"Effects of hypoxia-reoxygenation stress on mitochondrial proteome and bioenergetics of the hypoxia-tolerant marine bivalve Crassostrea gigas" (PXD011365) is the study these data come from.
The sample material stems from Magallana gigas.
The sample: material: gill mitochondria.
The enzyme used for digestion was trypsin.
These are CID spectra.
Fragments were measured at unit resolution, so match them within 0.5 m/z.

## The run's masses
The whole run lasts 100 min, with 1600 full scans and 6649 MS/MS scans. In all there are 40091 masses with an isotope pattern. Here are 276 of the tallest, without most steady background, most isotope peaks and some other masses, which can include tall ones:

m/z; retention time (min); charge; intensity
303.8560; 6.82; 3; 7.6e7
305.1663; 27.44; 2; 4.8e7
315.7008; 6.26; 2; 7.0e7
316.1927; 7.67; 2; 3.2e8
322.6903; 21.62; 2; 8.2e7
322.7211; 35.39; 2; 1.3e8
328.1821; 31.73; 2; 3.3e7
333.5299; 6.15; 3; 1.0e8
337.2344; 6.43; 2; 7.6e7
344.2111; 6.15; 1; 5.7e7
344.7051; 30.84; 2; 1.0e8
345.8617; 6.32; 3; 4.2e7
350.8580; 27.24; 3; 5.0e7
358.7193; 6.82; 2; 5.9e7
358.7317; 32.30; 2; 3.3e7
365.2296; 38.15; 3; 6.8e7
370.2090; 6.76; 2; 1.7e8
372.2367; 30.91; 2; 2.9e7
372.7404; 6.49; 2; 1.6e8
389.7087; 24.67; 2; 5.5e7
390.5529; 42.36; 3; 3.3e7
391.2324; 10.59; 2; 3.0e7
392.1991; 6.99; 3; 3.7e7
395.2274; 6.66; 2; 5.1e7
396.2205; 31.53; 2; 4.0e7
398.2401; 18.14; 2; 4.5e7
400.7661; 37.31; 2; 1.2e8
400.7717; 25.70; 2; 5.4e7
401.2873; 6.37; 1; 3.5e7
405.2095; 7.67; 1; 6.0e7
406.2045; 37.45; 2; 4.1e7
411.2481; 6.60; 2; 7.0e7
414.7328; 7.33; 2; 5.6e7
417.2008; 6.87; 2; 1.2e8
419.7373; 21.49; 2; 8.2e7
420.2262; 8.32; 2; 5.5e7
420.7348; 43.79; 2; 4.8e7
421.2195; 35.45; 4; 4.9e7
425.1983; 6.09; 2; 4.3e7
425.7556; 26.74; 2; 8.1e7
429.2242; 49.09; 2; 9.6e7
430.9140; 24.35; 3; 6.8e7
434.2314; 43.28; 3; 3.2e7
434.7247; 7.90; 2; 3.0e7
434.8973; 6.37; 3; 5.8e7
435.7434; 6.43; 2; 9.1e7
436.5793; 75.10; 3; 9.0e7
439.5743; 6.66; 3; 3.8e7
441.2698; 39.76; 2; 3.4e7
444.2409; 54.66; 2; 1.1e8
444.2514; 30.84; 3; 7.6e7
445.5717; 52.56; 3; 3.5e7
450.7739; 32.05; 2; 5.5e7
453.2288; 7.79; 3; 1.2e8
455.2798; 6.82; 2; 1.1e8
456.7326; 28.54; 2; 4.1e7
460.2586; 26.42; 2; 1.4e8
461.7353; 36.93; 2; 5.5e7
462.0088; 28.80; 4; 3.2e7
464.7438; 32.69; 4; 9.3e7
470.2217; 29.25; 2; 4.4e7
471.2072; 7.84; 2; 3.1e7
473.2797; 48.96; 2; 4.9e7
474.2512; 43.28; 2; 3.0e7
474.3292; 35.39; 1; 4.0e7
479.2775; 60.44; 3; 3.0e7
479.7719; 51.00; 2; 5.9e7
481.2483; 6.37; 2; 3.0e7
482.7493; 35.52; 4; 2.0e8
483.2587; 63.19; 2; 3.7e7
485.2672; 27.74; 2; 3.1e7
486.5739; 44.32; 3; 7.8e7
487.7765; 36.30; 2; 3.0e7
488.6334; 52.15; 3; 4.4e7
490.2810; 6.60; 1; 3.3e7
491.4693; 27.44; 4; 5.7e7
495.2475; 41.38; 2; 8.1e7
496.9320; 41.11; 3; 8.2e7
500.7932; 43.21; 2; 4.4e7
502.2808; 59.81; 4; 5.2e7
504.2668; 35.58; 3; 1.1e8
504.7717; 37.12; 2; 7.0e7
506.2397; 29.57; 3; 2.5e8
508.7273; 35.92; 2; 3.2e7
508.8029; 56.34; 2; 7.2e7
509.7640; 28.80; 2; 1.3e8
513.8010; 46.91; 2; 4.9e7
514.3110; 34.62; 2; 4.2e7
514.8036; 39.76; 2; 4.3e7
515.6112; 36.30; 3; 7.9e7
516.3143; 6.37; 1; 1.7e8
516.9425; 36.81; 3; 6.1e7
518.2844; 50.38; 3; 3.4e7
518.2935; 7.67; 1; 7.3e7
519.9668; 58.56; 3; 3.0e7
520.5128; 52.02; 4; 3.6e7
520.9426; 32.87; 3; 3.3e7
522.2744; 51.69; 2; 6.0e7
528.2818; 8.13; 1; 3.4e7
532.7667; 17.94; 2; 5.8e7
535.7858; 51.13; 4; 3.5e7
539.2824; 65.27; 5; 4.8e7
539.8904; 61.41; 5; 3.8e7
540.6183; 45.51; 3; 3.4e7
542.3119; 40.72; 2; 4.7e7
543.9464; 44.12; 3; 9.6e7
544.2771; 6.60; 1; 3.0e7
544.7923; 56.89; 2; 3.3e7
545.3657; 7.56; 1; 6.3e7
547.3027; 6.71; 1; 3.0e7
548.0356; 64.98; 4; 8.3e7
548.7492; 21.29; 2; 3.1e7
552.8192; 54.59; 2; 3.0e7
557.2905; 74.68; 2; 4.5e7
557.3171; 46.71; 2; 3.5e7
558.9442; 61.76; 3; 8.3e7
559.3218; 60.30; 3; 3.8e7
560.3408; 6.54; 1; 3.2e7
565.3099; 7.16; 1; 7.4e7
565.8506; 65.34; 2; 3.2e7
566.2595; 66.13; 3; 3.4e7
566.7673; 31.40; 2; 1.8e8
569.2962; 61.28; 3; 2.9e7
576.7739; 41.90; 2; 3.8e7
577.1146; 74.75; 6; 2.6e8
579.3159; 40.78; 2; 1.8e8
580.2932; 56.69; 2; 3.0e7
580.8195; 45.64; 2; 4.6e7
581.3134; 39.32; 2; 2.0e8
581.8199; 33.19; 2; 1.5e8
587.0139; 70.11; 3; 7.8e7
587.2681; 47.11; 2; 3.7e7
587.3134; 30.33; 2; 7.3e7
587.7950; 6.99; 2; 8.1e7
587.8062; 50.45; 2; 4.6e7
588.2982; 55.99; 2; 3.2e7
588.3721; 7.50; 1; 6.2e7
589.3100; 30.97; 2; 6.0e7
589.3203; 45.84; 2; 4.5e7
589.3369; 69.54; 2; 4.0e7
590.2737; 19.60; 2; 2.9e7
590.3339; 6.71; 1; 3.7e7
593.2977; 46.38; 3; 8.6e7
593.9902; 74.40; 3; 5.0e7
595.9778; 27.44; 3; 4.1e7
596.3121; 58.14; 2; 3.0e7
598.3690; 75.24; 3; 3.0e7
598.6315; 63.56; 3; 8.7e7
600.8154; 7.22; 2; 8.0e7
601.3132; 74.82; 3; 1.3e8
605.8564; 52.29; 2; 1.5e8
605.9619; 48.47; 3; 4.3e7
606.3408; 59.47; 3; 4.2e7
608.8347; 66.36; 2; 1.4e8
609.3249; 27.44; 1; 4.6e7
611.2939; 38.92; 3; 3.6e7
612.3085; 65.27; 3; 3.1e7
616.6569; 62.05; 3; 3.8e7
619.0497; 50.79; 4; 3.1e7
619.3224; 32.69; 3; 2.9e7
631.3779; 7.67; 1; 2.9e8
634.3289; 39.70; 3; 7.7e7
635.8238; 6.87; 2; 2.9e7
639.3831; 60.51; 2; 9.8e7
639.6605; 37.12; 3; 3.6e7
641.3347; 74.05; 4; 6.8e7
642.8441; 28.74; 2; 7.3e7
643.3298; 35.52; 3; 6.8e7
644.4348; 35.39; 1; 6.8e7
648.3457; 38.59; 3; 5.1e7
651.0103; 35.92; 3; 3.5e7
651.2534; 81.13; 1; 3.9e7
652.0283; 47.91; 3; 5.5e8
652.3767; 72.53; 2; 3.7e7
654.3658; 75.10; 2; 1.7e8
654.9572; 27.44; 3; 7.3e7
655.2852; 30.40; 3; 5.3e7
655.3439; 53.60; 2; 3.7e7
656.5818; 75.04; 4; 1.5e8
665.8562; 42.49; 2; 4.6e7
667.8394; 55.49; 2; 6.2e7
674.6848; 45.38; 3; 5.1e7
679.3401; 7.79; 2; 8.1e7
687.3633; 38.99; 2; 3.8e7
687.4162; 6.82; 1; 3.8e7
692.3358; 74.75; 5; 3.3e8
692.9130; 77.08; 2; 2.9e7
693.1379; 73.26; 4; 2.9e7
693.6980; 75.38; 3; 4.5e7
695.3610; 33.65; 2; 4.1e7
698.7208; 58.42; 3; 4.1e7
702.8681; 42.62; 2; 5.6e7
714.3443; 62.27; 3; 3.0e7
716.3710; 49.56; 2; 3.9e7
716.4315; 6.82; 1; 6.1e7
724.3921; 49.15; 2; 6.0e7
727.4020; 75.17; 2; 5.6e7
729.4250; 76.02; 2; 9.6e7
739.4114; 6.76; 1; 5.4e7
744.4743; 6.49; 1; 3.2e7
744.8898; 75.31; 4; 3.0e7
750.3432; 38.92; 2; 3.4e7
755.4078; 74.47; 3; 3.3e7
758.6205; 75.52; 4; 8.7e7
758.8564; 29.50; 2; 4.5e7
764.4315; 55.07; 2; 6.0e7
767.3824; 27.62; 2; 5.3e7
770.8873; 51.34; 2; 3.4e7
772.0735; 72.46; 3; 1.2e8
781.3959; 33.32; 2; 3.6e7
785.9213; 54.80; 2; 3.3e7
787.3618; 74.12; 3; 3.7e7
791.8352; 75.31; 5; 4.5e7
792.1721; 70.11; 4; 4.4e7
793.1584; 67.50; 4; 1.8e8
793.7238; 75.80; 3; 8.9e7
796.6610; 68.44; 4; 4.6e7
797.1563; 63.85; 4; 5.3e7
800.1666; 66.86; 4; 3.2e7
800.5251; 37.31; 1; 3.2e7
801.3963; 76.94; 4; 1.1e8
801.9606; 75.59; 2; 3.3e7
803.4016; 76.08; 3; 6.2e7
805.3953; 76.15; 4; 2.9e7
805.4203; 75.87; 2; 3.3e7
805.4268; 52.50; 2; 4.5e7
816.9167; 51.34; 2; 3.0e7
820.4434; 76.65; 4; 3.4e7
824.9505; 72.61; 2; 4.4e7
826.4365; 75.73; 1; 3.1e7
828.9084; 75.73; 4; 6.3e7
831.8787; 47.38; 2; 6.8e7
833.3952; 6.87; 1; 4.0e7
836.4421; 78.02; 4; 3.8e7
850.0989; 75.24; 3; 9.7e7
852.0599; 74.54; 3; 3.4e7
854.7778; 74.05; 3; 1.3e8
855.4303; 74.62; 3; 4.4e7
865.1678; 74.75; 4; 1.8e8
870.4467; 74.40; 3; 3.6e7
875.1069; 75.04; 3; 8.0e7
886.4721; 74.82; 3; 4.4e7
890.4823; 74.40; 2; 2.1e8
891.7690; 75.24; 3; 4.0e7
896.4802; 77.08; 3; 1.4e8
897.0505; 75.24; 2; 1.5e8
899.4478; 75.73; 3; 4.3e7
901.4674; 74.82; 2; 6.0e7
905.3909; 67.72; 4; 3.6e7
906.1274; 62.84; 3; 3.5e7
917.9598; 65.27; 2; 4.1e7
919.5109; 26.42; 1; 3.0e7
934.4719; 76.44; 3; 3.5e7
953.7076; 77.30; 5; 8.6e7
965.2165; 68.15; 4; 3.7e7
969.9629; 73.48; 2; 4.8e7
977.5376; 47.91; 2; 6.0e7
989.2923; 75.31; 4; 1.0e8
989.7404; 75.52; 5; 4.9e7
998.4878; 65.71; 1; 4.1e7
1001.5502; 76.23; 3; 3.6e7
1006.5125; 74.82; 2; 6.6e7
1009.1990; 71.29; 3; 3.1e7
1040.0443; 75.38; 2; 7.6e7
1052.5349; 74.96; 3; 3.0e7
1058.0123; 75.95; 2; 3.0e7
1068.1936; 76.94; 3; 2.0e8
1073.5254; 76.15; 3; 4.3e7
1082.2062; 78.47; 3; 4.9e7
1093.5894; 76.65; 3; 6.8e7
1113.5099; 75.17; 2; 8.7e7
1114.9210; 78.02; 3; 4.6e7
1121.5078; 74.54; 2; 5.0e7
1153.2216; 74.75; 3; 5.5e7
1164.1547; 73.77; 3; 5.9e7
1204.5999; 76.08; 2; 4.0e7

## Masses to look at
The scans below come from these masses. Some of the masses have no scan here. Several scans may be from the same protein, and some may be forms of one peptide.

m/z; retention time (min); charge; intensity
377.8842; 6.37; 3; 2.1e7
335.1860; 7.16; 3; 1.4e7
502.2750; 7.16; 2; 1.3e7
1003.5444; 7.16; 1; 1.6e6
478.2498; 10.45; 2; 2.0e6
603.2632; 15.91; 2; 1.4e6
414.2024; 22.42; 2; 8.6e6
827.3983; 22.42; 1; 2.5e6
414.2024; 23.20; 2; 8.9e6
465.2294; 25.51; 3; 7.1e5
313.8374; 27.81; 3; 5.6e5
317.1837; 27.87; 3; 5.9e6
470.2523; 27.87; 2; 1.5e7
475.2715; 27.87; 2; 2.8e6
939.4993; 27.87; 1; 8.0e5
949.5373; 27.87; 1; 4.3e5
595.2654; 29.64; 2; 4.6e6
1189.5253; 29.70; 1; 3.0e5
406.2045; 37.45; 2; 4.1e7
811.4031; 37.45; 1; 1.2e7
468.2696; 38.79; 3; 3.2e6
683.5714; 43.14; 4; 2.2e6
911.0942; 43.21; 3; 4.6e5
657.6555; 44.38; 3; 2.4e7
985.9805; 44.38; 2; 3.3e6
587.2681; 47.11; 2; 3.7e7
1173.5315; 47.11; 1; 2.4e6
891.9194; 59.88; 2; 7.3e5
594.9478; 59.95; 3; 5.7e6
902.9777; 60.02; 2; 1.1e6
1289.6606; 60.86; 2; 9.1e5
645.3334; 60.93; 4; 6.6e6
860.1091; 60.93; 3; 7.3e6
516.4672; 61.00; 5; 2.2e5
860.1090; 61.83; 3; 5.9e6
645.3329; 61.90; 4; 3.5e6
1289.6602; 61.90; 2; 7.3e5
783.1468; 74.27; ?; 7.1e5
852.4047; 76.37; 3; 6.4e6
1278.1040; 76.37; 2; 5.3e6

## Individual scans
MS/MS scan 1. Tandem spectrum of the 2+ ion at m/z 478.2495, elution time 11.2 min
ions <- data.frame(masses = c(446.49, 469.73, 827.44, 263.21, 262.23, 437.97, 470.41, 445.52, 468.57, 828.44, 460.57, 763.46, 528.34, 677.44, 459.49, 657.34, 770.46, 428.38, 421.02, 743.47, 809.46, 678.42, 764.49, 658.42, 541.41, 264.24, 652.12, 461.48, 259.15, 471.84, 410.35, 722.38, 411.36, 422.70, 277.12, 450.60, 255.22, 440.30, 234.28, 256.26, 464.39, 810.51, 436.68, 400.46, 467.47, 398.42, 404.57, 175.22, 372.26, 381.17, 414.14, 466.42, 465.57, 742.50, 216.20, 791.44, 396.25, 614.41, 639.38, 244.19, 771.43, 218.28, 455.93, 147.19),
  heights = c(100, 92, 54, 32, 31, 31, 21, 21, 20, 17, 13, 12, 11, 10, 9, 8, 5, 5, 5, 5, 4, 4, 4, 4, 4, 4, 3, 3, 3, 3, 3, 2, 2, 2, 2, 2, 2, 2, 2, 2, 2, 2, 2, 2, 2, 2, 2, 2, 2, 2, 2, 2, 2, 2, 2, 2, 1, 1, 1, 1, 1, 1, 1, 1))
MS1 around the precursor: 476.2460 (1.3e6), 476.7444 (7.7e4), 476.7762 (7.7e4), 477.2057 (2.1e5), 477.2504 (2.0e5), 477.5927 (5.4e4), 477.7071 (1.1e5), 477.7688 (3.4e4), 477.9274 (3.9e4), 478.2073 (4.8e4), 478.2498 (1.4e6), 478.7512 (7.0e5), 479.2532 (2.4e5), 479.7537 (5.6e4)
Assignment: KGIEFM(+15.99)SK (0.99)
Fragment assignments: 234.28 y2; 410.35 b4-H2O; 428.38 b4; 469.73 prec-H2O^2; 528.34 y4; 657.34 y5; 658.42 y5 13C; 722.38 b6; 770.46 y6; 771.43 y6 13C; 827.44 y7; 828.44 y7 13C

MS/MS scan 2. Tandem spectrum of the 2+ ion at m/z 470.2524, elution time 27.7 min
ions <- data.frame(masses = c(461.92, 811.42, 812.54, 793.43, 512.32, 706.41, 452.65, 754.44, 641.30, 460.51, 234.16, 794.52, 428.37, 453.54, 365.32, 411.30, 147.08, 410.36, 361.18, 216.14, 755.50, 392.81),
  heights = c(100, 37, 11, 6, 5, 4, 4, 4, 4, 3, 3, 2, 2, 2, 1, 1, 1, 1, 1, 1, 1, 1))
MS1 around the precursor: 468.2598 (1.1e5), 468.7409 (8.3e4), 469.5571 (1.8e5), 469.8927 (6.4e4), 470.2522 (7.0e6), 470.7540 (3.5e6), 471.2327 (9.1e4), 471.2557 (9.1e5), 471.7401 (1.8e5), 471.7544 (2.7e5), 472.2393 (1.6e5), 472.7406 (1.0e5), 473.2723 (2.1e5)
Relative to scan 1, this peptide measures about 15.99 Da lighter. Shared peaks include scan 1's b4 and y2. Moved by the same mass: that scan's b6 to 706.41, y4 to 512.32, y5 to 641.30, y6 to 754.44, y7 to 811.42.
Assignment: KGIEFMSK (0.99)
Fragment assignments: 234.16 y2; 365.32 y3; 411.30 b4-NH3; 428.37 b4; 512.32 y4; 641.30 y5; 706.41 b6; 754.44 y6; 755.50 y6 13C; 811.42 y7; 812.54 y7 13C

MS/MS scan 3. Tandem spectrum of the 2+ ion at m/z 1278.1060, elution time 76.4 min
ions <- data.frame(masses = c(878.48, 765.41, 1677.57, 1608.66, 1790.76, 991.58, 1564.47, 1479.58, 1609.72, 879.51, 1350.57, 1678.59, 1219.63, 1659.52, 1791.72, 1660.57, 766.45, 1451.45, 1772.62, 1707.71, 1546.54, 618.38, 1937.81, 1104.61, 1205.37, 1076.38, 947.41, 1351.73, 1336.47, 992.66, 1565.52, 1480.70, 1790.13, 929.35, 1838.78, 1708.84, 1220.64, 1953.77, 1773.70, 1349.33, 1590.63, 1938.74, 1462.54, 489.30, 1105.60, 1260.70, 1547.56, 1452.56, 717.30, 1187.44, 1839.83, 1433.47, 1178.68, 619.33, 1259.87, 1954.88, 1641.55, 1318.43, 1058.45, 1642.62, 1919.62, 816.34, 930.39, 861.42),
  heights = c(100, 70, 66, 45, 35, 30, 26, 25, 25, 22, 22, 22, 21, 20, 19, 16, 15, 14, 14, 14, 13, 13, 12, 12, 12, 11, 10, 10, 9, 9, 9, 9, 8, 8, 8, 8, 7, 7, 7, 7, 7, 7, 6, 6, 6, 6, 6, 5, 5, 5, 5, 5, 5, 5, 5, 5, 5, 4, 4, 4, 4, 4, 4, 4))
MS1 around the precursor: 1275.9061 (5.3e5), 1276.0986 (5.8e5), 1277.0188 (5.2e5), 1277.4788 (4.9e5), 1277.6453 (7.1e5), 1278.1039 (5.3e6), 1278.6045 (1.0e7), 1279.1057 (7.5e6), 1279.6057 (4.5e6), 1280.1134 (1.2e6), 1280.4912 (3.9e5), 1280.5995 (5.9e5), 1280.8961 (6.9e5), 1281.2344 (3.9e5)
Assignment: ISQSGEDMVEEMDLIIFENDLK (0.99)
Fragment assignments: 489.30 y4; 618.38 y5; 619.33 y5 13C; 717.30 b7; 765.41 y6; 766.45 y6 13C; 861.42 y7-NH3; 878.48 y7; 879.51 y7 13C; 929.35 b9-H2O; 947.41 b9; 991.58 y8; 992.66 y8 13C; 1058.45 b10-H2O; 1076.38 b10; 1104.61 y9; 1105.60 y9 13C; 1187.44 b11-H2O; 1205.37 b11; 1219.63 y10; 1220.64 y10 13C; 1318.43 b12-H2O; 1336.47 b12; 1350.57 y11; 1351.73 y11 13C; 1433.47 b13-H2O; 1451.45 b13; 1452.56 b13 13C; 1462.54 y12-NH3; 1479.58 y12; 1480.70 y12 13C; 1546.54 b14-H2O; 1564.47 b14; 1565.52 b14 13C; 1590.63 y13-H2O; 1608.66 y13; 1609.72 y13 13C; 1659.52 b15-H2O; 1660.57 b15-H2O 13C; 1677.57 b15; 1678.59 b15 13C; 1707.71 y14; 1708.84 y14 13C; 1772.62 b16-H2O; 1790.76 b16; 1791.72 b16 13C; 1838.78 y15; 1839.83 y15 13C; 1919.62 b17-H2O; 1937.81 b17; 1938.74 b17 13C; 1953.77 y16; 1954.88 y16 13C

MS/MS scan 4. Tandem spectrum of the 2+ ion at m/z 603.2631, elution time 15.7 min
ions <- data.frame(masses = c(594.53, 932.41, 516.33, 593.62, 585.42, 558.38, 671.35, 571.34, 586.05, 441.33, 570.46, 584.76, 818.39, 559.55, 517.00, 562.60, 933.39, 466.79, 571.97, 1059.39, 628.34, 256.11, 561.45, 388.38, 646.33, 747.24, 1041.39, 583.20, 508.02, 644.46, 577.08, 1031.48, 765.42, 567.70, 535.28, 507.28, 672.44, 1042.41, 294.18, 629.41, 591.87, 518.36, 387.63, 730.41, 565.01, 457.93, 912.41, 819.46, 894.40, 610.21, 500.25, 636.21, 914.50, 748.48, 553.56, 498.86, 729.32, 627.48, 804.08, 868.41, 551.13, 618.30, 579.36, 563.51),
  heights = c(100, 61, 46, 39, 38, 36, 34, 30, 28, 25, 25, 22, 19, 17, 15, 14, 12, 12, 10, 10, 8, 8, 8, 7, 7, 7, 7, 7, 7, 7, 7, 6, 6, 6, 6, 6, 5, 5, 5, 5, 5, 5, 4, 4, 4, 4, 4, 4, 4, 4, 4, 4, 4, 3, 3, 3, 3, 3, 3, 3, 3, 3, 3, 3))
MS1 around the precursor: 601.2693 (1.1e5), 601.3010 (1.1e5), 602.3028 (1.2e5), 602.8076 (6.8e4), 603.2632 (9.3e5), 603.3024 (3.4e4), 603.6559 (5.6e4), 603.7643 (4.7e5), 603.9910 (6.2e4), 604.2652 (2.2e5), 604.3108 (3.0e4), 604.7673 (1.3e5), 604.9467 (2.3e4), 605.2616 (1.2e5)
Assignment: SSVNM(+15.99)TEFM(+15.99)K (0.99)
Fragment assignments: 256.11 b3-H2O; 294.18 y2; 388.38 b4; 441.33 y3; 466.79 y7^2; 516.33 y8^2; 518.36 b5-NH3; 535.28 b5; 570.46 y4; 594.53 prec-H2O^2; 618.30 b6-H2O; 636.21 b6; 671.35 y5; 672.44 y5 13C; 747.24 b7-H2O; 765.42 b7; 818.39 y6; 819.46 y6 13C; 894.40 b8-H2O; 912.41 b8; 914.50 y7-H2O; 932.41 y7; 933.39 y7 13C; 1041.39 b9-H2O; 1059.39 b9

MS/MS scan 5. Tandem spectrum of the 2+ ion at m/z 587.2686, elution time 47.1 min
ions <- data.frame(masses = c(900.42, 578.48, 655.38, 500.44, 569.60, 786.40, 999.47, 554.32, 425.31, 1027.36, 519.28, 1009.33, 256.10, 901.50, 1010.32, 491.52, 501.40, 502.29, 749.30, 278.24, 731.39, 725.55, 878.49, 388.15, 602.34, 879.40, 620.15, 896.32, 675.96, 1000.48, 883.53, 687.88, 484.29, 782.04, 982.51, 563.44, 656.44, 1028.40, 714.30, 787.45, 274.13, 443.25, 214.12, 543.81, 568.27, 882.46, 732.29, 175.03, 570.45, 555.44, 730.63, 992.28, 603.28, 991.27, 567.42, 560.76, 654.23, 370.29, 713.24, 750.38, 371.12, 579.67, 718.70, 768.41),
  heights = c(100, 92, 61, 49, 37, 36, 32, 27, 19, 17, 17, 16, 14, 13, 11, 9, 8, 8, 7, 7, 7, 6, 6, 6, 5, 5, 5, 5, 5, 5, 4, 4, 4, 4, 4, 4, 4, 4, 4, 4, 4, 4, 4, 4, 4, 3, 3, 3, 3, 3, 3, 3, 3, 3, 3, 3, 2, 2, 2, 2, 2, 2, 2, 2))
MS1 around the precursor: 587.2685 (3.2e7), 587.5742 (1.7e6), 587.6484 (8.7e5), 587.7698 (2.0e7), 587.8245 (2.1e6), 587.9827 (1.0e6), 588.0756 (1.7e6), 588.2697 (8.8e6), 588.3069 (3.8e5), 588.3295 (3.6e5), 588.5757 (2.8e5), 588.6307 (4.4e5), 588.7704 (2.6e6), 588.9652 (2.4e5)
Compared with scan 4, the neutral mass is about 31.99 Da lighter. The peaks in common include that scan's b4. Moved by the same mass, divided by the ion's charge: scan 4's b9 to 1027.36, y6 to 786.40, y7 to 900.42, y8^2 to 500.44.
Assignment: SSVNMTEFMK (0.99)
Fragment assignments: 175.03 b2; 256.10 b3-H2O; 274.13 b3; 278.24 y2; 370.29 b4-H2O; 388.15 b4; 425.31 y3; 491.52 y8-H2O^2; 500.44 y8^2; 519.28 b5; 543.81 y9^2; 554.32 y4; 555.44 y4 13C; 578.48 prec-H2O^2; 602.34 b6-H2O; 655.38 y5; 656.44 y5 13C; 731.39 b7-H2O; 749.30 b7; 750.38 b7 13C; 768.41 y6-H2O; 786.40 y6; 787.45 y6 13C; 878.49 b8-H2O; 882.46 y7-H2O; 900.42 y7; 901.50 y7 13C; 982.51 y8-NH3; 999.47 y8; 1000.48 y8 13C; 1009.33 b9-H2O; 1010.32 b9-H2O 13C; 1027.36 b9; 1028.40 b9 13C

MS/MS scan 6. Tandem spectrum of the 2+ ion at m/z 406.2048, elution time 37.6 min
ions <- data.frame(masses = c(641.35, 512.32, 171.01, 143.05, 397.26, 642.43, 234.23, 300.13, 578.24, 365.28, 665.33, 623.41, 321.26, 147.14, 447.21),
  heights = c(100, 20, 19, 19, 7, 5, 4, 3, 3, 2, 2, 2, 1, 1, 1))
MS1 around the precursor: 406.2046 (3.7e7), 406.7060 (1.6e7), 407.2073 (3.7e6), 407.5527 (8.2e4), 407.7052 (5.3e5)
Compared with scan 2, the neutral mass is about 128.10 Da lighter. Recurring here: scan 2's y2, y3, y4 and y5. Moved by the same mass: scan 2's b4 to 300.13 (b3 here), b6 to 578.24 (b5 here).
Assignment: GIEFMSK (0.99)
Fragment assignments: 143.05 a2; 147.14 y1; 171.01 b2; 234.23 y2; 300.13 b3; 365.28 y3; 397.26 prec-H2O^2; 447.21 b4; 512.32 y4; 578.24 b5; 623.41 y5-H2O; 641.35 y5; 642.43 y5 13C; 665.33 b6

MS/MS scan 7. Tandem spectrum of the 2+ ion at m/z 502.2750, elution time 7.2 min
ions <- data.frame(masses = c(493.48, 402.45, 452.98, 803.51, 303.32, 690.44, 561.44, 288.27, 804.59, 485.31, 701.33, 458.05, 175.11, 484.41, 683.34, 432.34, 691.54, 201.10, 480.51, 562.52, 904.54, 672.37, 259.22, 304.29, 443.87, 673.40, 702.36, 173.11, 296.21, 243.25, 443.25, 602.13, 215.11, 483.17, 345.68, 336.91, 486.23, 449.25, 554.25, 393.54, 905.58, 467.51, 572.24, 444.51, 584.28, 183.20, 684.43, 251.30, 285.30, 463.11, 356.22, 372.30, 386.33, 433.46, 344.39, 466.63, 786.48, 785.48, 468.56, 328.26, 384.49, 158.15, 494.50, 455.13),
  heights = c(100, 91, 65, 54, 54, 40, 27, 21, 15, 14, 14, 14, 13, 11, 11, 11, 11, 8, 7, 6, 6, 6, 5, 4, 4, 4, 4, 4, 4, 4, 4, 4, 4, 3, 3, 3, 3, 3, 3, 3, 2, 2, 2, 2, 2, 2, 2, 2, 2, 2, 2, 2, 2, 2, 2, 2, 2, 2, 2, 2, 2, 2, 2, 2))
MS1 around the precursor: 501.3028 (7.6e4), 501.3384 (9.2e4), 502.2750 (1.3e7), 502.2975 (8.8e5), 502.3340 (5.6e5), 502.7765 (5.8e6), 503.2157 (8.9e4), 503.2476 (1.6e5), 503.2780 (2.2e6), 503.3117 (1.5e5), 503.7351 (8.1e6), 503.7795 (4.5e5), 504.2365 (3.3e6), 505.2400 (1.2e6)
Assignment: VTLEEEKR (0.99)
Fragment assignments: 173.11 a2; 175.11 y1; 183.20 b2-H2O; 201.10 b2; 285.30 y2-H2O; 296.21 b3-H2O; 303.32 y2; 402.45 y6^2; 432.34 y3; 433.46 y3 13C; 443.25 b4; 452.98 y7^2; 493.48 prec-H2O^2; 561.44 y4; 562.52 y4 13C; 572.24 b5; 672.37 y5-H2O; 683.34 b6-H2O; 684.43 b6-H2O 13C; 690.44 y5; 691.54 y5 13C; 701.33 b6; 702.36 b6 13C; 785.48 y6-H2O; 803.51 y6; 804.59 y6 13C; 904.54 y7; 905.58 y7 13C

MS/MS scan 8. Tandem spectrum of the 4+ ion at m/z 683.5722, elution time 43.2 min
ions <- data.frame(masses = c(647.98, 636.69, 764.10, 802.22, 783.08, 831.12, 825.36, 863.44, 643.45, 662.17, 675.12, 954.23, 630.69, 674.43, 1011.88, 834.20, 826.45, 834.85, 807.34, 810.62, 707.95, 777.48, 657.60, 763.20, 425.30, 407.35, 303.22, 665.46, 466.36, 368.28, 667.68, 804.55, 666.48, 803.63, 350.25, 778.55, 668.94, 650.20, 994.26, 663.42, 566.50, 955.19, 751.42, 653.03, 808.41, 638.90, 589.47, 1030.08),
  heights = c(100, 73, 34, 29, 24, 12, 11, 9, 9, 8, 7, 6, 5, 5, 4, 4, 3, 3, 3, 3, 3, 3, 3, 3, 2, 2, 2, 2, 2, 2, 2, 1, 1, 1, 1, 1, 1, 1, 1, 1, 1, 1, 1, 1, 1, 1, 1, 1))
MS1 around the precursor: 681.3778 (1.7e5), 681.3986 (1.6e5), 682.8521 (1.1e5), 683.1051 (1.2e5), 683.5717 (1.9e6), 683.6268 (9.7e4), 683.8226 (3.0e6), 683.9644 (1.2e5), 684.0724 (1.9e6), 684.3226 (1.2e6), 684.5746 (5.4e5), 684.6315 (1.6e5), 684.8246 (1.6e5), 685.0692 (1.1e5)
Assignment: SGPSGGPAVDPATHDYAAYDEIKEQR (0.90)
Fragment assignments: 425.30 b6-H2O; 636.69 y16^3; 707.95 y18^3; 764.10 y20^3; 783.08 y21^3; 807.34 b10-H2O; 808.41 b10-H2O 13C; 825.36 b10; 831.12 y23^3; 863.44 y24^3; 954.23 y16^2

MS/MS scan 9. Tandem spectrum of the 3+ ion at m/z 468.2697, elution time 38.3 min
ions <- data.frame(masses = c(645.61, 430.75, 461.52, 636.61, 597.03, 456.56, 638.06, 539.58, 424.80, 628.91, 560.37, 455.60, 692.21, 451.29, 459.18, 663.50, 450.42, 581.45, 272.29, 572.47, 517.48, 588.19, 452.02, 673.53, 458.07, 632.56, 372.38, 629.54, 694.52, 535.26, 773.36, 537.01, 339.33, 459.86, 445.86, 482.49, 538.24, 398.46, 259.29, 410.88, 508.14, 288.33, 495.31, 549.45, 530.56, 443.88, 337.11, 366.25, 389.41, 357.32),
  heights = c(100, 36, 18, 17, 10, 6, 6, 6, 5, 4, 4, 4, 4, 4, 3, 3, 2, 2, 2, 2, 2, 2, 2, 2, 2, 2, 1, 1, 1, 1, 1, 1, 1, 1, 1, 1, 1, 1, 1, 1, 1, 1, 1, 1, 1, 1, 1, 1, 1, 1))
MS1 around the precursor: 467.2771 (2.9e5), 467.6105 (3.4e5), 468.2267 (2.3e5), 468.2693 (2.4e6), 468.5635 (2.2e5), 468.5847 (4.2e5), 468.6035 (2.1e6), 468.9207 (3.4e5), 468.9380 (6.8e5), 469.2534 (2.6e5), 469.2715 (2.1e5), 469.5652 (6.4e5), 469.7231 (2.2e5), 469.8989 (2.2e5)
Assignment: IPDKAFVDKLEK (0.99)
Fragment assignments: 430.75 y11^3; 539.58 y9^2; 597.03 y10^2; 628.91 b11^2; 636.61 y11-H2O^2; 645.61 y11^2

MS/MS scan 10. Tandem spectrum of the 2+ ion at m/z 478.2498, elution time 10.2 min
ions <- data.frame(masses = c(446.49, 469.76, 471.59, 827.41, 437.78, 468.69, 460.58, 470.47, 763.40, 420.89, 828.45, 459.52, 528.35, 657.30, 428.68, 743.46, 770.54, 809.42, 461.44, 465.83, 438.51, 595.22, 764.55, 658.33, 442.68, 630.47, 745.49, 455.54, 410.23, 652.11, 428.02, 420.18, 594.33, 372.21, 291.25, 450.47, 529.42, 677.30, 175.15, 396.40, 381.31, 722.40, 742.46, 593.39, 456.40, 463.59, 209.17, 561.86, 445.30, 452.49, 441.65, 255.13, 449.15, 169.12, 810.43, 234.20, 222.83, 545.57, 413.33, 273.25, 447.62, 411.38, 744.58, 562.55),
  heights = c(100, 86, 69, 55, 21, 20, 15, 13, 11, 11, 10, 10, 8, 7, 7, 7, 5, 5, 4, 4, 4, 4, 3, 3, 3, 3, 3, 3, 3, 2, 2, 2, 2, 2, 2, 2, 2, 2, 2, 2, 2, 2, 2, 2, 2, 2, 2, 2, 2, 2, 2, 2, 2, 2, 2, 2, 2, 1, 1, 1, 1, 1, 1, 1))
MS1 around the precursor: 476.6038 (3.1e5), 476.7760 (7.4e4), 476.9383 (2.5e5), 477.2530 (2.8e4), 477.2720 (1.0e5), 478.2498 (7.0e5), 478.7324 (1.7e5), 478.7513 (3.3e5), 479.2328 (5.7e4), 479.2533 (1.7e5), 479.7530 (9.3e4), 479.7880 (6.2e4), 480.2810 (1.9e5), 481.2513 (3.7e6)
Same precursor as scan 1. Recurring here: that scan's y4, y5, y6 and y7.
Assignment: KGIEFM(+15.99)SK (0.99)
Fragment assignments: 410.23 b4-H2O; 528.35 y4; 529.42 y4 13C; 657.30 y5; 658.33 y5 13C; 770.54 y6; 827.41 y7; 828.45 y7 13C

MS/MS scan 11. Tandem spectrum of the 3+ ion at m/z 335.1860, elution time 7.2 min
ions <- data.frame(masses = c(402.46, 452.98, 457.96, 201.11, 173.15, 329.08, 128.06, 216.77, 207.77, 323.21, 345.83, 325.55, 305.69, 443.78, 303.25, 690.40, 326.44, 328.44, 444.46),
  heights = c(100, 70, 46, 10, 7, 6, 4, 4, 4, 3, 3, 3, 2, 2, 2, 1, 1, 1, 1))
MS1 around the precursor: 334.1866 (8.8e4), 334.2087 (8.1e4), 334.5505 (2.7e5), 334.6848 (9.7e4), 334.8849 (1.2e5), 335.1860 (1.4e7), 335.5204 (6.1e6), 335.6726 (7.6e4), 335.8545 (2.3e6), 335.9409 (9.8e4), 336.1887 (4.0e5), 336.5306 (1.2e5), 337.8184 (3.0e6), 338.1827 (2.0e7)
Same neutral mass as scan 7, at another charge and at about the same time. The peaks in common include that scan's b2, y2, y5, y6^2 and y7^2.
Assignment: VTLEEEKR (0.99)
Fragment assignments: 173.15 a2; 201.11 b2; 216.77 y3^2; 303.25 y2; 345.83 y5^2; 402.46 y6^2; 443.78 y7-H2O^2; 452.98 y7^2; 690.40 y5

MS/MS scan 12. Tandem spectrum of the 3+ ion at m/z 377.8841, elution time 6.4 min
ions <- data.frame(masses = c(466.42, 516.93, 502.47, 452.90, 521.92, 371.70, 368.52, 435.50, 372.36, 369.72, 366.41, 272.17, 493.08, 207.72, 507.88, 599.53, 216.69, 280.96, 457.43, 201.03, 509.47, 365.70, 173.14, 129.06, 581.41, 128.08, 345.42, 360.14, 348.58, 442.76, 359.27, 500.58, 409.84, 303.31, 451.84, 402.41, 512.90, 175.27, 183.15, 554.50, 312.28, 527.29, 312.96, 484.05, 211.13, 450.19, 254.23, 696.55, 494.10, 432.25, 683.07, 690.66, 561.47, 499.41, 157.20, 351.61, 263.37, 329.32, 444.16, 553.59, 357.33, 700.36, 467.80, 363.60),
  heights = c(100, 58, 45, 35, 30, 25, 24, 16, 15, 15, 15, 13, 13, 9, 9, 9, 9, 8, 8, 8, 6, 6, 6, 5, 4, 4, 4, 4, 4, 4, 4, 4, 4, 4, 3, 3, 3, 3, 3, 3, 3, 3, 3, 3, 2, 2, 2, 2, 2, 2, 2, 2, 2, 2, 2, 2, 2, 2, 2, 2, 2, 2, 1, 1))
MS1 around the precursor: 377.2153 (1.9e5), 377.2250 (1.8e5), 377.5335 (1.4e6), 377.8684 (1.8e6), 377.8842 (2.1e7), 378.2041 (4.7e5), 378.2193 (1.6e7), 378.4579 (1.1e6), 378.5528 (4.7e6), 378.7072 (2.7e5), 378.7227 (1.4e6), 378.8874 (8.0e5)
Assignment: no confident match

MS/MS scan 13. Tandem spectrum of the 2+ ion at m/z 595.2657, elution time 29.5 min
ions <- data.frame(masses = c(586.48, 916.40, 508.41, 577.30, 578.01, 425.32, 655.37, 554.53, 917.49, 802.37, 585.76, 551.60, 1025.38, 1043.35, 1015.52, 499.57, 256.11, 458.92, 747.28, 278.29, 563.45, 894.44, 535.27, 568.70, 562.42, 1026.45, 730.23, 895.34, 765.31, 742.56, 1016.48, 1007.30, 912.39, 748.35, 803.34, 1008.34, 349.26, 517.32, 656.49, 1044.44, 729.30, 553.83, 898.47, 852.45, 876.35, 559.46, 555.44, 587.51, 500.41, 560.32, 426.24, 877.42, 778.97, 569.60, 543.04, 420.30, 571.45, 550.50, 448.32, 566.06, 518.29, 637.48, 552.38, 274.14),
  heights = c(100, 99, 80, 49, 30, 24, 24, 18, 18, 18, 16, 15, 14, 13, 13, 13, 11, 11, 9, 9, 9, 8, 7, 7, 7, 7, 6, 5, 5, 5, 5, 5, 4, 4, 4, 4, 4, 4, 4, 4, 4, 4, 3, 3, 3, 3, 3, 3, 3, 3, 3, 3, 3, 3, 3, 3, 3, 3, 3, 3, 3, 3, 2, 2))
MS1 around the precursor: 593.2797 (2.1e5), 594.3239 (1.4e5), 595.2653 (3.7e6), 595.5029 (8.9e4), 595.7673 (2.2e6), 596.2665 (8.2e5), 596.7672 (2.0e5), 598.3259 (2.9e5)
Compared with scan 4, this peptide measures about 15.99 Da lighter. Shared peaks include that scan's b5, b7 and b8. Shifted by that mass: scan 4's b9 to 1043.35, y2 to 278.29, y3 to 425.32, y5 to 655.37, y6 to 802.37.
Assignment: SSVNM(+15.99)TEFMK (0.99)
Fragment assignments: 256.11 b3-H2O; 274.14 b3; 278.29 y2; 425.32 y3; 426.24 y3 13C; 458.92 y7^2; 508.41 y8^2; 517.32 b5-H2O; 535.27 b5; 586.48 prec-H2O^2; 655.37 y5; 656.49 y5 13C; 747.28 b7-H2O; 765.31 b7; 802.37 y6; 803.34 y6 13C; 894.44 b8-H2O; 898.47 y7-H2O; 912.39 b8; 916.40 y7; 917.49 y7 13C; 1015.52 y8; 1016.48 y8 13C; 1025.38 b9-H2O; 1043.35 b9; 1044.44 b9 13C

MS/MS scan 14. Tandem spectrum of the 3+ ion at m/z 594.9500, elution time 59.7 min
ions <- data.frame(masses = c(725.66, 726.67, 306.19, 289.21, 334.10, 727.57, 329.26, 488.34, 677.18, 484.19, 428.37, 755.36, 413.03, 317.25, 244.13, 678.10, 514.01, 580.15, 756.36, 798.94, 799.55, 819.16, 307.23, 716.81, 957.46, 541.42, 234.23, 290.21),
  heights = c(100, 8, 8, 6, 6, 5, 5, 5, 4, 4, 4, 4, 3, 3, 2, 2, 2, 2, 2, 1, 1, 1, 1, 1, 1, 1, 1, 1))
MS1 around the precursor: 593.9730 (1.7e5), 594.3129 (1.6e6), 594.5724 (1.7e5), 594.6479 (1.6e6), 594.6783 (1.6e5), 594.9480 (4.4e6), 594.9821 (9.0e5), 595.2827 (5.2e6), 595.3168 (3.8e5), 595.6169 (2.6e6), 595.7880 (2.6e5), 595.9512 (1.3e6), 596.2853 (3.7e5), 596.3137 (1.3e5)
Assignment: WFPGYSYGFDRYPK (0.99)
Fragment assignments: 244.13 y2; 306.19 a2; 334.10 b2; 484.19 y12^3; 488.34 b4; 677.18 y11^2; 725.66 y12^2

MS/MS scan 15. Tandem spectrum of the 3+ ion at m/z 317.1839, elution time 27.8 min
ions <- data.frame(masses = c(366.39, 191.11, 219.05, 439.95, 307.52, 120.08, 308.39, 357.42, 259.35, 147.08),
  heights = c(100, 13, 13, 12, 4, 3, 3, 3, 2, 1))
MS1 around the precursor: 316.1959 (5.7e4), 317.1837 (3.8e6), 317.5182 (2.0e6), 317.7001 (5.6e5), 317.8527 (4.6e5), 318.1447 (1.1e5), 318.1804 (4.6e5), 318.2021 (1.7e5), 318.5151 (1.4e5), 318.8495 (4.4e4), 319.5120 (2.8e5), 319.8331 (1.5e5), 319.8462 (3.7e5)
Assignment: AFVDKLEK (0.98)
Fragment assignments: 120.08 immonium F; 147.08 y1; 191.11 a2; 219.05 b2; 259.35 y4^2; 357.42 y6-H2O^2; 366.39 y6^2; 439.95 y7^2

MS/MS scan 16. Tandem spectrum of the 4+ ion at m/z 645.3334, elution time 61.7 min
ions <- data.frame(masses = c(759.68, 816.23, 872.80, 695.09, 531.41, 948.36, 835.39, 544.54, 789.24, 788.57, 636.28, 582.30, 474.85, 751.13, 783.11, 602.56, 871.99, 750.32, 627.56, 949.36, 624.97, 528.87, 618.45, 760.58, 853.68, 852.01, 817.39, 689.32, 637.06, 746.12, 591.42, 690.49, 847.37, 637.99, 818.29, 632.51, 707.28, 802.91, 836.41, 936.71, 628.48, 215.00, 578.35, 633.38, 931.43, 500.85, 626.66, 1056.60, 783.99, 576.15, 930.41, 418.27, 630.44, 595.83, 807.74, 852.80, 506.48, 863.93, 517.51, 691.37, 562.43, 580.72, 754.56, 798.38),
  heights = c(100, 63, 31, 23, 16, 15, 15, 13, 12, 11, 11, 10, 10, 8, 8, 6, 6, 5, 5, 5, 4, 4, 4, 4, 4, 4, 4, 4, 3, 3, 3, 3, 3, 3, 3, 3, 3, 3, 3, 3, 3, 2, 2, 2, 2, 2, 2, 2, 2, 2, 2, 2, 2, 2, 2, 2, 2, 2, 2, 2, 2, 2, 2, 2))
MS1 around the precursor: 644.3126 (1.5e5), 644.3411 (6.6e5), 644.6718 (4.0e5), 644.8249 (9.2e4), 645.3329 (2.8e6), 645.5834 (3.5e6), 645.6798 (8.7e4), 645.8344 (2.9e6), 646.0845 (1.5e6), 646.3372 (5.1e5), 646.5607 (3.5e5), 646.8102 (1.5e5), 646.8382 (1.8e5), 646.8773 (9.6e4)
Assignment: TIEYEAQLIENAM(+15.99)PELQSNIKK (0.99)
Fragment assignments: 215.00 b2; 474.85 b8^2; 531.41 b9^2; 544.54 y14^3; 582.30 y15^3; 636.28 b5; 689.32 b6-H2O; 695.09 y12^2; 707.28 b6; 759.68 y13^2; 783.11 y20-H2O^3 or y20-NH3^3; 816.23 y14^2; 835.39 b7; 836.41 b7 13C; 872.80 y15^2; 930.41 b8-H2O; 936.71 y16^2; 948.36 b8; 949.36 b8 13C; 1056.60 y9

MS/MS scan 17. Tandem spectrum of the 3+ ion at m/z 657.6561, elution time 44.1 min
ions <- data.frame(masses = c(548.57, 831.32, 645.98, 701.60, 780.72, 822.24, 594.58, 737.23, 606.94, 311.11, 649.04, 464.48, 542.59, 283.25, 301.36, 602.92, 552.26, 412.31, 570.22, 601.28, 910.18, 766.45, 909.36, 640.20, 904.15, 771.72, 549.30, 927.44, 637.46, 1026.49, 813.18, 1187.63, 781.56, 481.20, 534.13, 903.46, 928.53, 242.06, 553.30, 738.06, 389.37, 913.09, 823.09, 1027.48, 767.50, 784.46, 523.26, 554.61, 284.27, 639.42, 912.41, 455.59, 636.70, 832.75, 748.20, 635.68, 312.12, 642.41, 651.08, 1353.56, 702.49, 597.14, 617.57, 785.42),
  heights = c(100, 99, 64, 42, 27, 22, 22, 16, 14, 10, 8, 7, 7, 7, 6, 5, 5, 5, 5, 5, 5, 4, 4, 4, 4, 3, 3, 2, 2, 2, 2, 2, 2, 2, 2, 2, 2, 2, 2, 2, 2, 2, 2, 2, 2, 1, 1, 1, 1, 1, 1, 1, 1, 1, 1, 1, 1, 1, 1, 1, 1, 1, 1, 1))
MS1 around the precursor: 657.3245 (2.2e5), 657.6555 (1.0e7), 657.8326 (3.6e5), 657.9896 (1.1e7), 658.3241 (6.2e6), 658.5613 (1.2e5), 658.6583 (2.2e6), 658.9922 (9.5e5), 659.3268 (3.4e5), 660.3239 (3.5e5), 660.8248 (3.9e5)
Assignment: FYTSATIPYPNDPDNKK (0.99)
Fragment assignments: 283.25 a2; 301.36 y5^2; 311.11 b2; 412.31 b3; 464.48 y8^2; 548.57 y15-H2O^3; 552.26 b5-H2O; 553.30 b5-H2O 13C; 570.22 b5; 594.58 y10^2; 601.28 y5; 701.60 y12^2; 737.23 y13^2; 766.45 b7-H2O; 767.50 b7-H2O 13C; 780.72 y14^2; 822.24 y15-H2O^2 or y15-NH3^2; 831.32 y15^2; 909.36 y8-H2O; 927.44 y8; 928.53 y8 13C; 1026.49 b9-H2O; 1027.48 b9-H2O 13C

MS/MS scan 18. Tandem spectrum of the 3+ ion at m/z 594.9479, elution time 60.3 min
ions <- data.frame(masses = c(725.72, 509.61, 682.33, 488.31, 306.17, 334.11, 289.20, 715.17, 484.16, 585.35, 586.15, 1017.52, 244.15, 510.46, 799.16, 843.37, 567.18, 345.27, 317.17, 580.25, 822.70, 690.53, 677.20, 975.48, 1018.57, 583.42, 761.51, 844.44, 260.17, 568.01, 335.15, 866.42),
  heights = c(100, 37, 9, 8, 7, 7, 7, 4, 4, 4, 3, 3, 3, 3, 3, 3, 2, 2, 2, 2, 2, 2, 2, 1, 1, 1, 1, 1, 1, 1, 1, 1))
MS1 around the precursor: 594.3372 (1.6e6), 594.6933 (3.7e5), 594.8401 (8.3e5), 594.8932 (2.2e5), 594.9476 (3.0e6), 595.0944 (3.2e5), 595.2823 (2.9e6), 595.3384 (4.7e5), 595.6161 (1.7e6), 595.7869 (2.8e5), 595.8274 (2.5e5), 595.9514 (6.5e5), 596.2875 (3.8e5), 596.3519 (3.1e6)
The same precursor as scan 14. Recurring here: scan 14's b2, b4, y2, y12^2 and y12^3.
Assignment: WFPGYSYGFDRYPK (0.90)
Fragment assignments: 244.15 y2; 306.17 a2; 334.11 b2; 484.16 y12^3; 488.31 b4; 725.72 y12^2; 799.16 y13^2

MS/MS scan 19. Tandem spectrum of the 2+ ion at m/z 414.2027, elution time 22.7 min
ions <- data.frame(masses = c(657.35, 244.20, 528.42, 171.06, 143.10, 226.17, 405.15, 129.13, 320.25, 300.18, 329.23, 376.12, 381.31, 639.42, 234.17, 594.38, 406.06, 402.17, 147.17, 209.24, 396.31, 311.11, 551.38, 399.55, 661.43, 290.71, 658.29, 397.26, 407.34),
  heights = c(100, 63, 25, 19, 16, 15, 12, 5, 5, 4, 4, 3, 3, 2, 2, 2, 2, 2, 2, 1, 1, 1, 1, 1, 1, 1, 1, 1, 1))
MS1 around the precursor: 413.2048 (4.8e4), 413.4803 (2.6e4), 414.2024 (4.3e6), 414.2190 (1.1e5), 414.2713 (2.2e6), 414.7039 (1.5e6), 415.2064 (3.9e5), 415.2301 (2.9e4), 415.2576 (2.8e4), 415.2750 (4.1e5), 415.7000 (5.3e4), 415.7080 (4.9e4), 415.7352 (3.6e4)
Compared with scan 6, the neutral mass is about 16.00 Da heavier. Shared peaks include that scan's b2, b3, y1 and y2. Shifted by that mass: that scan's y3 to 381.31, y4 to 528.42, y5 to 657.35.
Assignment: GIEFM(+15.99)SK (0.99)
Fragment assignments: 129.13 y1-H2O; 143.10 a2; 147.17 y1; 171.06 b2; 234.17 y2; 300.18 b3; 320.25 y5-H2O^2; 329.23 y5^2; 381.31 y3; 405.15 prec-H2O^2; 528.42 y4; 639.42 y5-H2O; 657.35 y5; 658.29 y5 13C

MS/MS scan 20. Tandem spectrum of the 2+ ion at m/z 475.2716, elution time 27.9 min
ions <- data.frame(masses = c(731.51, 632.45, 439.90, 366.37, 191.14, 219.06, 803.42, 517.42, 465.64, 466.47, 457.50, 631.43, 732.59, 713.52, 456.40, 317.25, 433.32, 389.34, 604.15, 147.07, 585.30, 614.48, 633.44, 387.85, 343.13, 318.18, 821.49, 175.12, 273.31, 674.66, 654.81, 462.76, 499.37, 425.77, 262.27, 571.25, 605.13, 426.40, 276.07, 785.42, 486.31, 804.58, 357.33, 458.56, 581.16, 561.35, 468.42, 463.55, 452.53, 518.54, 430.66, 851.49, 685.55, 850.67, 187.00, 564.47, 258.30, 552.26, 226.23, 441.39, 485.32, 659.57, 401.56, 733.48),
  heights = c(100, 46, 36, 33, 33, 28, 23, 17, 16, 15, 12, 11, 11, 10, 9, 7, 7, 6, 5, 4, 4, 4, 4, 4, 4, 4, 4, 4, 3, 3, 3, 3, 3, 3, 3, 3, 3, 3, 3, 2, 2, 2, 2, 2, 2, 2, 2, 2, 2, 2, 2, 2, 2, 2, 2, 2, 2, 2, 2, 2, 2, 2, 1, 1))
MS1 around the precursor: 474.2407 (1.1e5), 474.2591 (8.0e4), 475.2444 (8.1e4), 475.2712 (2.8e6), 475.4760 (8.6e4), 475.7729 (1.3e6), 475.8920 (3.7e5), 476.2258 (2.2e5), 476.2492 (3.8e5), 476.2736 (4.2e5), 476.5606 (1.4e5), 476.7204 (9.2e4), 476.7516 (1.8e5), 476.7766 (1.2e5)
Same neutral mass as scan 15, in a different charge state and at about the same time. Recurring here: that scan's b2, y1, y6^2 and y7^2.
Assignment: AFVDKLEK (0.99)
Fragment assignments: 147.07 y1; 191.14 a2; 219.06 b2; 366.37 y6^2; 389.34 y3; 433.32 b4; 439.90 y7^2; 499.37 y4-H2O; 517.42 y4; 518.54 y4 13C; 561.35 b5; 614.48 y5-H2O; 632.45 y5; 633.44 y5 13C; 713.52 y6-H2O; 731.51 y6; 732.59 y6 13C; 785.42 b7-H2O; 803.42 b7; 804.58 b7 13C

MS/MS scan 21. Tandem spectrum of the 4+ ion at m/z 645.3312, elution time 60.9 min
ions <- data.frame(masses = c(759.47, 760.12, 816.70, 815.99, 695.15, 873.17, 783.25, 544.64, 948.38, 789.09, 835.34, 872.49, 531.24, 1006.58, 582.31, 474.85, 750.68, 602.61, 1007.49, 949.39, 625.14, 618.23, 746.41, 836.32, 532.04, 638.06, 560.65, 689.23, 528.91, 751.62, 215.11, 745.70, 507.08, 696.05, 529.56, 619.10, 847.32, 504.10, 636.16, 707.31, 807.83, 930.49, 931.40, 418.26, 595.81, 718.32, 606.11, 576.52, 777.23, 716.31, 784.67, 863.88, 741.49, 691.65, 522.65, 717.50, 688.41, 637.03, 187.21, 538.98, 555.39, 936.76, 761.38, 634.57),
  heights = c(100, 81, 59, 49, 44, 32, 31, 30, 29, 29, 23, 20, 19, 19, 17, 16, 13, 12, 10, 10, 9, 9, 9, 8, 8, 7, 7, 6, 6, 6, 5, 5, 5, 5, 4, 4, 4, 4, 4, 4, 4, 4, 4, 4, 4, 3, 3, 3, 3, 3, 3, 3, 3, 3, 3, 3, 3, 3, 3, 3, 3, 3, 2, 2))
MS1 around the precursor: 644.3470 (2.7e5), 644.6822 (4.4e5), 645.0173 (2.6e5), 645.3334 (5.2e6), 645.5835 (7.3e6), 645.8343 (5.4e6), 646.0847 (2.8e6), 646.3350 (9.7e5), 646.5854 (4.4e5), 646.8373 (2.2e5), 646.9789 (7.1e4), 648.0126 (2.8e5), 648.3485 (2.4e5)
The same precursor as scan 16. The peaks in common include that scan's b9^2, y12^2, y13^2, y14^2, y14^3, y15^2, y15^3 and y16^2.
Assignment: TIEYEAQLIENAM(+15.99)PELQSNIKK (0.99)
Fragment assignments: 187.21 a2; 215.11 b2; 474.85 b8^2; 531.24 b9^2; 544.64 y14^3; 582.31 y15^3; 602.61 y10^2; 618.23 b5-H2O; 619.10 b5-H2O 13C; 636.16 b5; 638.06 y11^2; 688.41 b12^2; 695.15 y12^2; 707.31 b6; 759.47 y13^2; 789.09 y20^3; 815.99 y14^2; 835.34 b7; 836.32 b7 13C; 872.49 y15^2; 930.49 b8-H2O; 936.76 y16^2; 948.38 b8; 949.39 b8 13C

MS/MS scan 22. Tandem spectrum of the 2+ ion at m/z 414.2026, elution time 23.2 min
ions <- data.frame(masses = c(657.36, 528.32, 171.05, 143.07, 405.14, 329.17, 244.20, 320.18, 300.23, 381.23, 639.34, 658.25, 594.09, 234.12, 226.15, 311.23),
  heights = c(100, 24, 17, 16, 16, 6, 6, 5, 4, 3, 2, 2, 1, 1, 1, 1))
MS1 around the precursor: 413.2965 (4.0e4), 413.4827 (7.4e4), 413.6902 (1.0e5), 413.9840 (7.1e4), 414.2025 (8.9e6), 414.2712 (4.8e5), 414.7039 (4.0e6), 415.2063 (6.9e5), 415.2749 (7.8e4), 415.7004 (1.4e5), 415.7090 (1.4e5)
The same precursor as scan 19. Shared peaks include scan 19's b2, b3, y2, y3, y4, y5 and y5^2.
Assignment: GIEFM(+15.99)SK (0.99)
Fragment assignments: 143.07 a2; 171.05 b2; 234.12 y2; 300.23 b3; 320.18 y5-H2O^2; 329.17 y5^2; 381.23 y3; 405.14 prec-H2O^2; 528.32 y4; 639.34 y5-H2O; 657.36 y5; 658.25 y5 13C

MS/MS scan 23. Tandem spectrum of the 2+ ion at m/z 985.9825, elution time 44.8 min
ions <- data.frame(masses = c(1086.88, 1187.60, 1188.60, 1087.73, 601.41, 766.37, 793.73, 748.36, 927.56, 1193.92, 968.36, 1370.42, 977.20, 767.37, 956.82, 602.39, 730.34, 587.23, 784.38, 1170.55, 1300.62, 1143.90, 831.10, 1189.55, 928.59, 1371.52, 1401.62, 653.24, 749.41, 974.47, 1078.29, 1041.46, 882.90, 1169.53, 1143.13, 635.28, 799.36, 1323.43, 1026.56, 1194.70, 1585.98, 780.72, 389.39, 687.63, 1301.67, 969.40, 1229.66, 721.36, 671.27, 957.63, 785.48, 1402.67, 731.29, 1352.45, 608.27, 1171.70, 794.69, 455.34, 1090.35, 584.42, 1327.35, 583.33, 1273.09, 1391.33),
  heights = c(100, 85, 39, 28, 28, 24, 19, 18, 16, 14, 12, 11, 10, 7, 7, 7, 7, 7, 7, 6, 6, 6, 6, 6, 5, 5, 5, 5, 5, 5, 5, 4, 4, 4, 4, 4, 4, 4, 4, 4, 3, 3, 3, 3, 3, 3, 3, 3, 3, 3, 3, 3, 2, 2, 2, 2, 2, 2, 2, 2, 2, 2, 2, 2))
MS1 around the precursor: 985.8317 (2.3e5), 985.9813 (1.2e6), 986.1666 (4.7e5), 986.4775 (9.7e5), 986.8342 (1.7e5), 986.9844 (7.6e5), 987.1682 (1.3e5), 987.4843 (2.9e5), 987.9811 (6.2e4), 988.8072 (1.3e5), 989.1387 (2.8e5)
The same neutral mass as scan 17, in a different charge state. Recurring here: that scan's y5, y8 and y15^2.
Assignment: FYTSATIPYPNDPDNKK (0.99)
Fragment assignments: 389.39 y3; 583.33 y5-H2O; 584.42 y5-NH3; 601.41 y5; 602.39 y5 13C; 653.24 b6-H2O; 671.27 b6; 766.37 b7-H2O; 767.37 b7-H2O 13C; 784.38 b7; 785.48 b7 13C; 831.10 y15^2; 927.56 y8; 928.59 y8 13C; 977.20 prec-H2O^2; 1026.56 b9-H2O; 1169.53 y10-H2O; 1170.55 y10-NH3; 1171.70 y10-NH3 13C; 1187.60 y10; 1188.60 y10 13C; 1300.62 y11; 1301.67 y11 13C; 1370.42 b12; 1371.52 b12 13C; 1401.62 y12; 1402.67 y12 13C

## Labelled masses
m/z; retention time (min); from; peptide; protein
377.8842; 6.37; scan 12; not assigned; -
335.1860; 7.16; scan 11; VTLEEEKR; ATP synthase subunit d, mitochondrial (A0A8W8MI88)
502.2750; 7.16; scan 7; VTLEEEKR; ATP synthase subunit d, mitochondrial (A0A8W8MI88)
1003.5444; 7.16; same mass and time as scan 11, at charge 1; VTLEEEKR; ATP synthase subunit d, mitochondrial (A0A8W8MI88)
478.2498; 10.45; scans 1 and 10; KGIEFM(+15.99)SK; Malate dehydrogenase, mitochondrial (K1R4Z3)
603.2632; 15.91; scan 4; SSVNM(+15.99)TEFM(+15.99)K; ATP synthase subunit d, mitochondrial (A0A8W8MI88)
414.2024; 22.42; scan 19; GIEFM(+15.99)SK; Malate dehydrogenase, mitochondrial (K1R4Z3)
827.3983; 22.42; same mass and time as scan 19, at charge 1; GIEFM(+15.99)SK; Malate dehydrogenase, mitochondrial (K1R4Z3)
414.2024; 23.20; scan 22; GIEFM(+15.99)SK; Malate dehydrogenase, mitochondrial (K1R4Z3)
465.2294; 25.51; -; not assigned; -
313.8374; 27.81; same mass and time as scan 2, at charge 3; KGIEFMSK; Malate dehydrogenase, mitochondrial (K1R4Z3)
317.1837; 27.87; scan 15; AFVDKLEK; ATP synthase subunit d, mitochondrial (A0A8W8MI88)
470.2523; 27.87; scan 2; KGIEFMSK; Malate dehydrogenase, mitochondrial (K1R4Z3)
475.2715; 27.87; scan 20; AFVDKLEK; ATP synthase subunit d, mitochondrial (A0A8W8MI88)
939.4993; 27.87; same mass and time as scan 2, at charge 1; KGIEFMSK; Malate dehydrogenase, mitochondrial (K1R4Z3)
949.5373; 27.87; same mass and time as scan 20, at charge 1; AFVDKLEK; ATP synthase subunit d, mitochondrial (A0A8W8MI88)
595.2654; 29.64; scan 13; SSVNM(+15.99)TEFMK; ATP synthase subunit d, mitochondrial (A0A8W8MI88)
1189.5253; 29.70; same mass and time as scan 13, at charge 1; SSVNM(+15.99)TEFMK; ATP synthase subunit d, mitochondrial (A0A8W8MI88)
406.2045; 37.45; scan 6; GIEFMSK; Malate dehydrogenase, mitochondrial (K1R4Z3)
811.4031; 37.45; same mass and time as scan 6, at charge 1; GIEFMSK; Malate dehydrogenase, mitochondrial (K1R4Z3)
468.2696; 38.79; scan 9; IPDKAFVDKLEK; ATP synthase subunit d, mitochondrial (A0A8W8MI88)
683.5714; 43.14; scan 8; SGPSGGPAVDPATHDYAAYDEIKEQR; Uncharacterized protein (A0A8W8K383)
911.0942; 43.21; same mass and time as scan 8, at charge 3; SGPSGGPAVDPATHDYAAYDEIKEQR; Uncharacterized protein (A0A8W8K383)
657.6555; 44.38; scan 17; FYTSATIPYPNDPDNKK; ATP synthase subunit d, mitochondrial (A0A8W8MI88)
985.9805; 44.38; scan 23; FYTSATIPYPNDPDNKK; ATP synthase subunit d, mitochondrial (A0A8W8MI88)
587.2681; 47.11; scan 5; SSVNMTEFMK; ATP synthase subunit d, mitochondrial (A0A8W8MI88)
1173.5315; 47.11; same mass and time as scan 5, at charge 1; SSVNMTEFMK; ATP synthase subunit d, mitochondrial (A0A8W8MI88)
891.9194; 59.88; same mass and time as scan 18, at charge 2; WFPGYSYGFDRYPK; ATP synthase subunit d, mitochondrial (A0A8W8MI88)
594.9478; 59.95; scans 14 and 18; WFPGYSYGFDRYPK; ATP synthase subunit d, mitochondrial (A0A8W8MI88)
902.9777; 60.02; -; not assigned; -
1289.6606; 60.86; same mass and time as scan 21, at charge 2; TIEYEAQLIENAM(+15.99)PELQSNIKK; Malate dehydrogenase, mitochondrial (K1R4Z3)
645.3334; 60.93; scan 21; TIEYEAQLIENAM(+15.99)PELQSNIKK; Malate dehydrogenase, mitochondrial (K1R4Z3)
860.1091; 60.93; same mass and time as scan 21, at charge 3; TIEYEAQLIENAM(+15.99)PELQSNIKK; Malate dehydrogenase, mitochondrial (K1R4Z3)
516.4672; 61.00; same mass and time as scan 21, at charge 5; TIEYEAQLIENAM(+15.99)PELQSNIKK; Malate dehydrogenase, mitochondrial (K1R4Z3)
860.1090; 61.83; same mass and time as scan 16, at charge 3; TIEYEAQLIENAM(+15.99)PELQSNIKK; Malate dehydrogenase, mitochondrial (K1R4Z3)
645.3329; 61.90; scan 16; TIEYEAQLIENAM(+15.99)PELQSNIKK; Malate dehydrogenase, mitochondrial (K1R4Z3)
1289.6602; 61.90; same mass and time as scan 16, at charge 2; TIEYEAQLIENAM(+15.99)PELQSNIKK; Malate dehydrogenase, mitochondrial (K1R4Z3)
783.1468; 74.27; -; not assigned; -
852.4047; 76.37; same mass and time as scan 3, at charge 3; ISQSGEDMVEEMDLIIFENDLK; ATP synthase subunit d, mitochondrial (A0A8W8MI88)
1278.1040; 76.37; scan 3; ISQSGEDMVEEMDLIIFENDLK; ATP synthase subunit d, mitochondrial (A0A8W8MI88)

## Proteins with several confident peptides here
- Scans 1, 2, 6, 10, 16, 19, 21 and 22: 3 peptides of Malate dehydrogenase, mitochondrial (CGI_10015004, K1R4Z3, Magallana gigas). These scans cover residues 252-280 of its 280 residues.
- Scans 3, 4, 5, 7, 9, 11, 13, 14, 15, 17, 18, 20 and 23: 7 peptides of ATP synthase subunit d, mitochondrial (A0A8W8MI88, Magallana gigas). These scans cover residues 15-24, 67-95, 112-119, 121-142 and 186-199 of its 245 residues.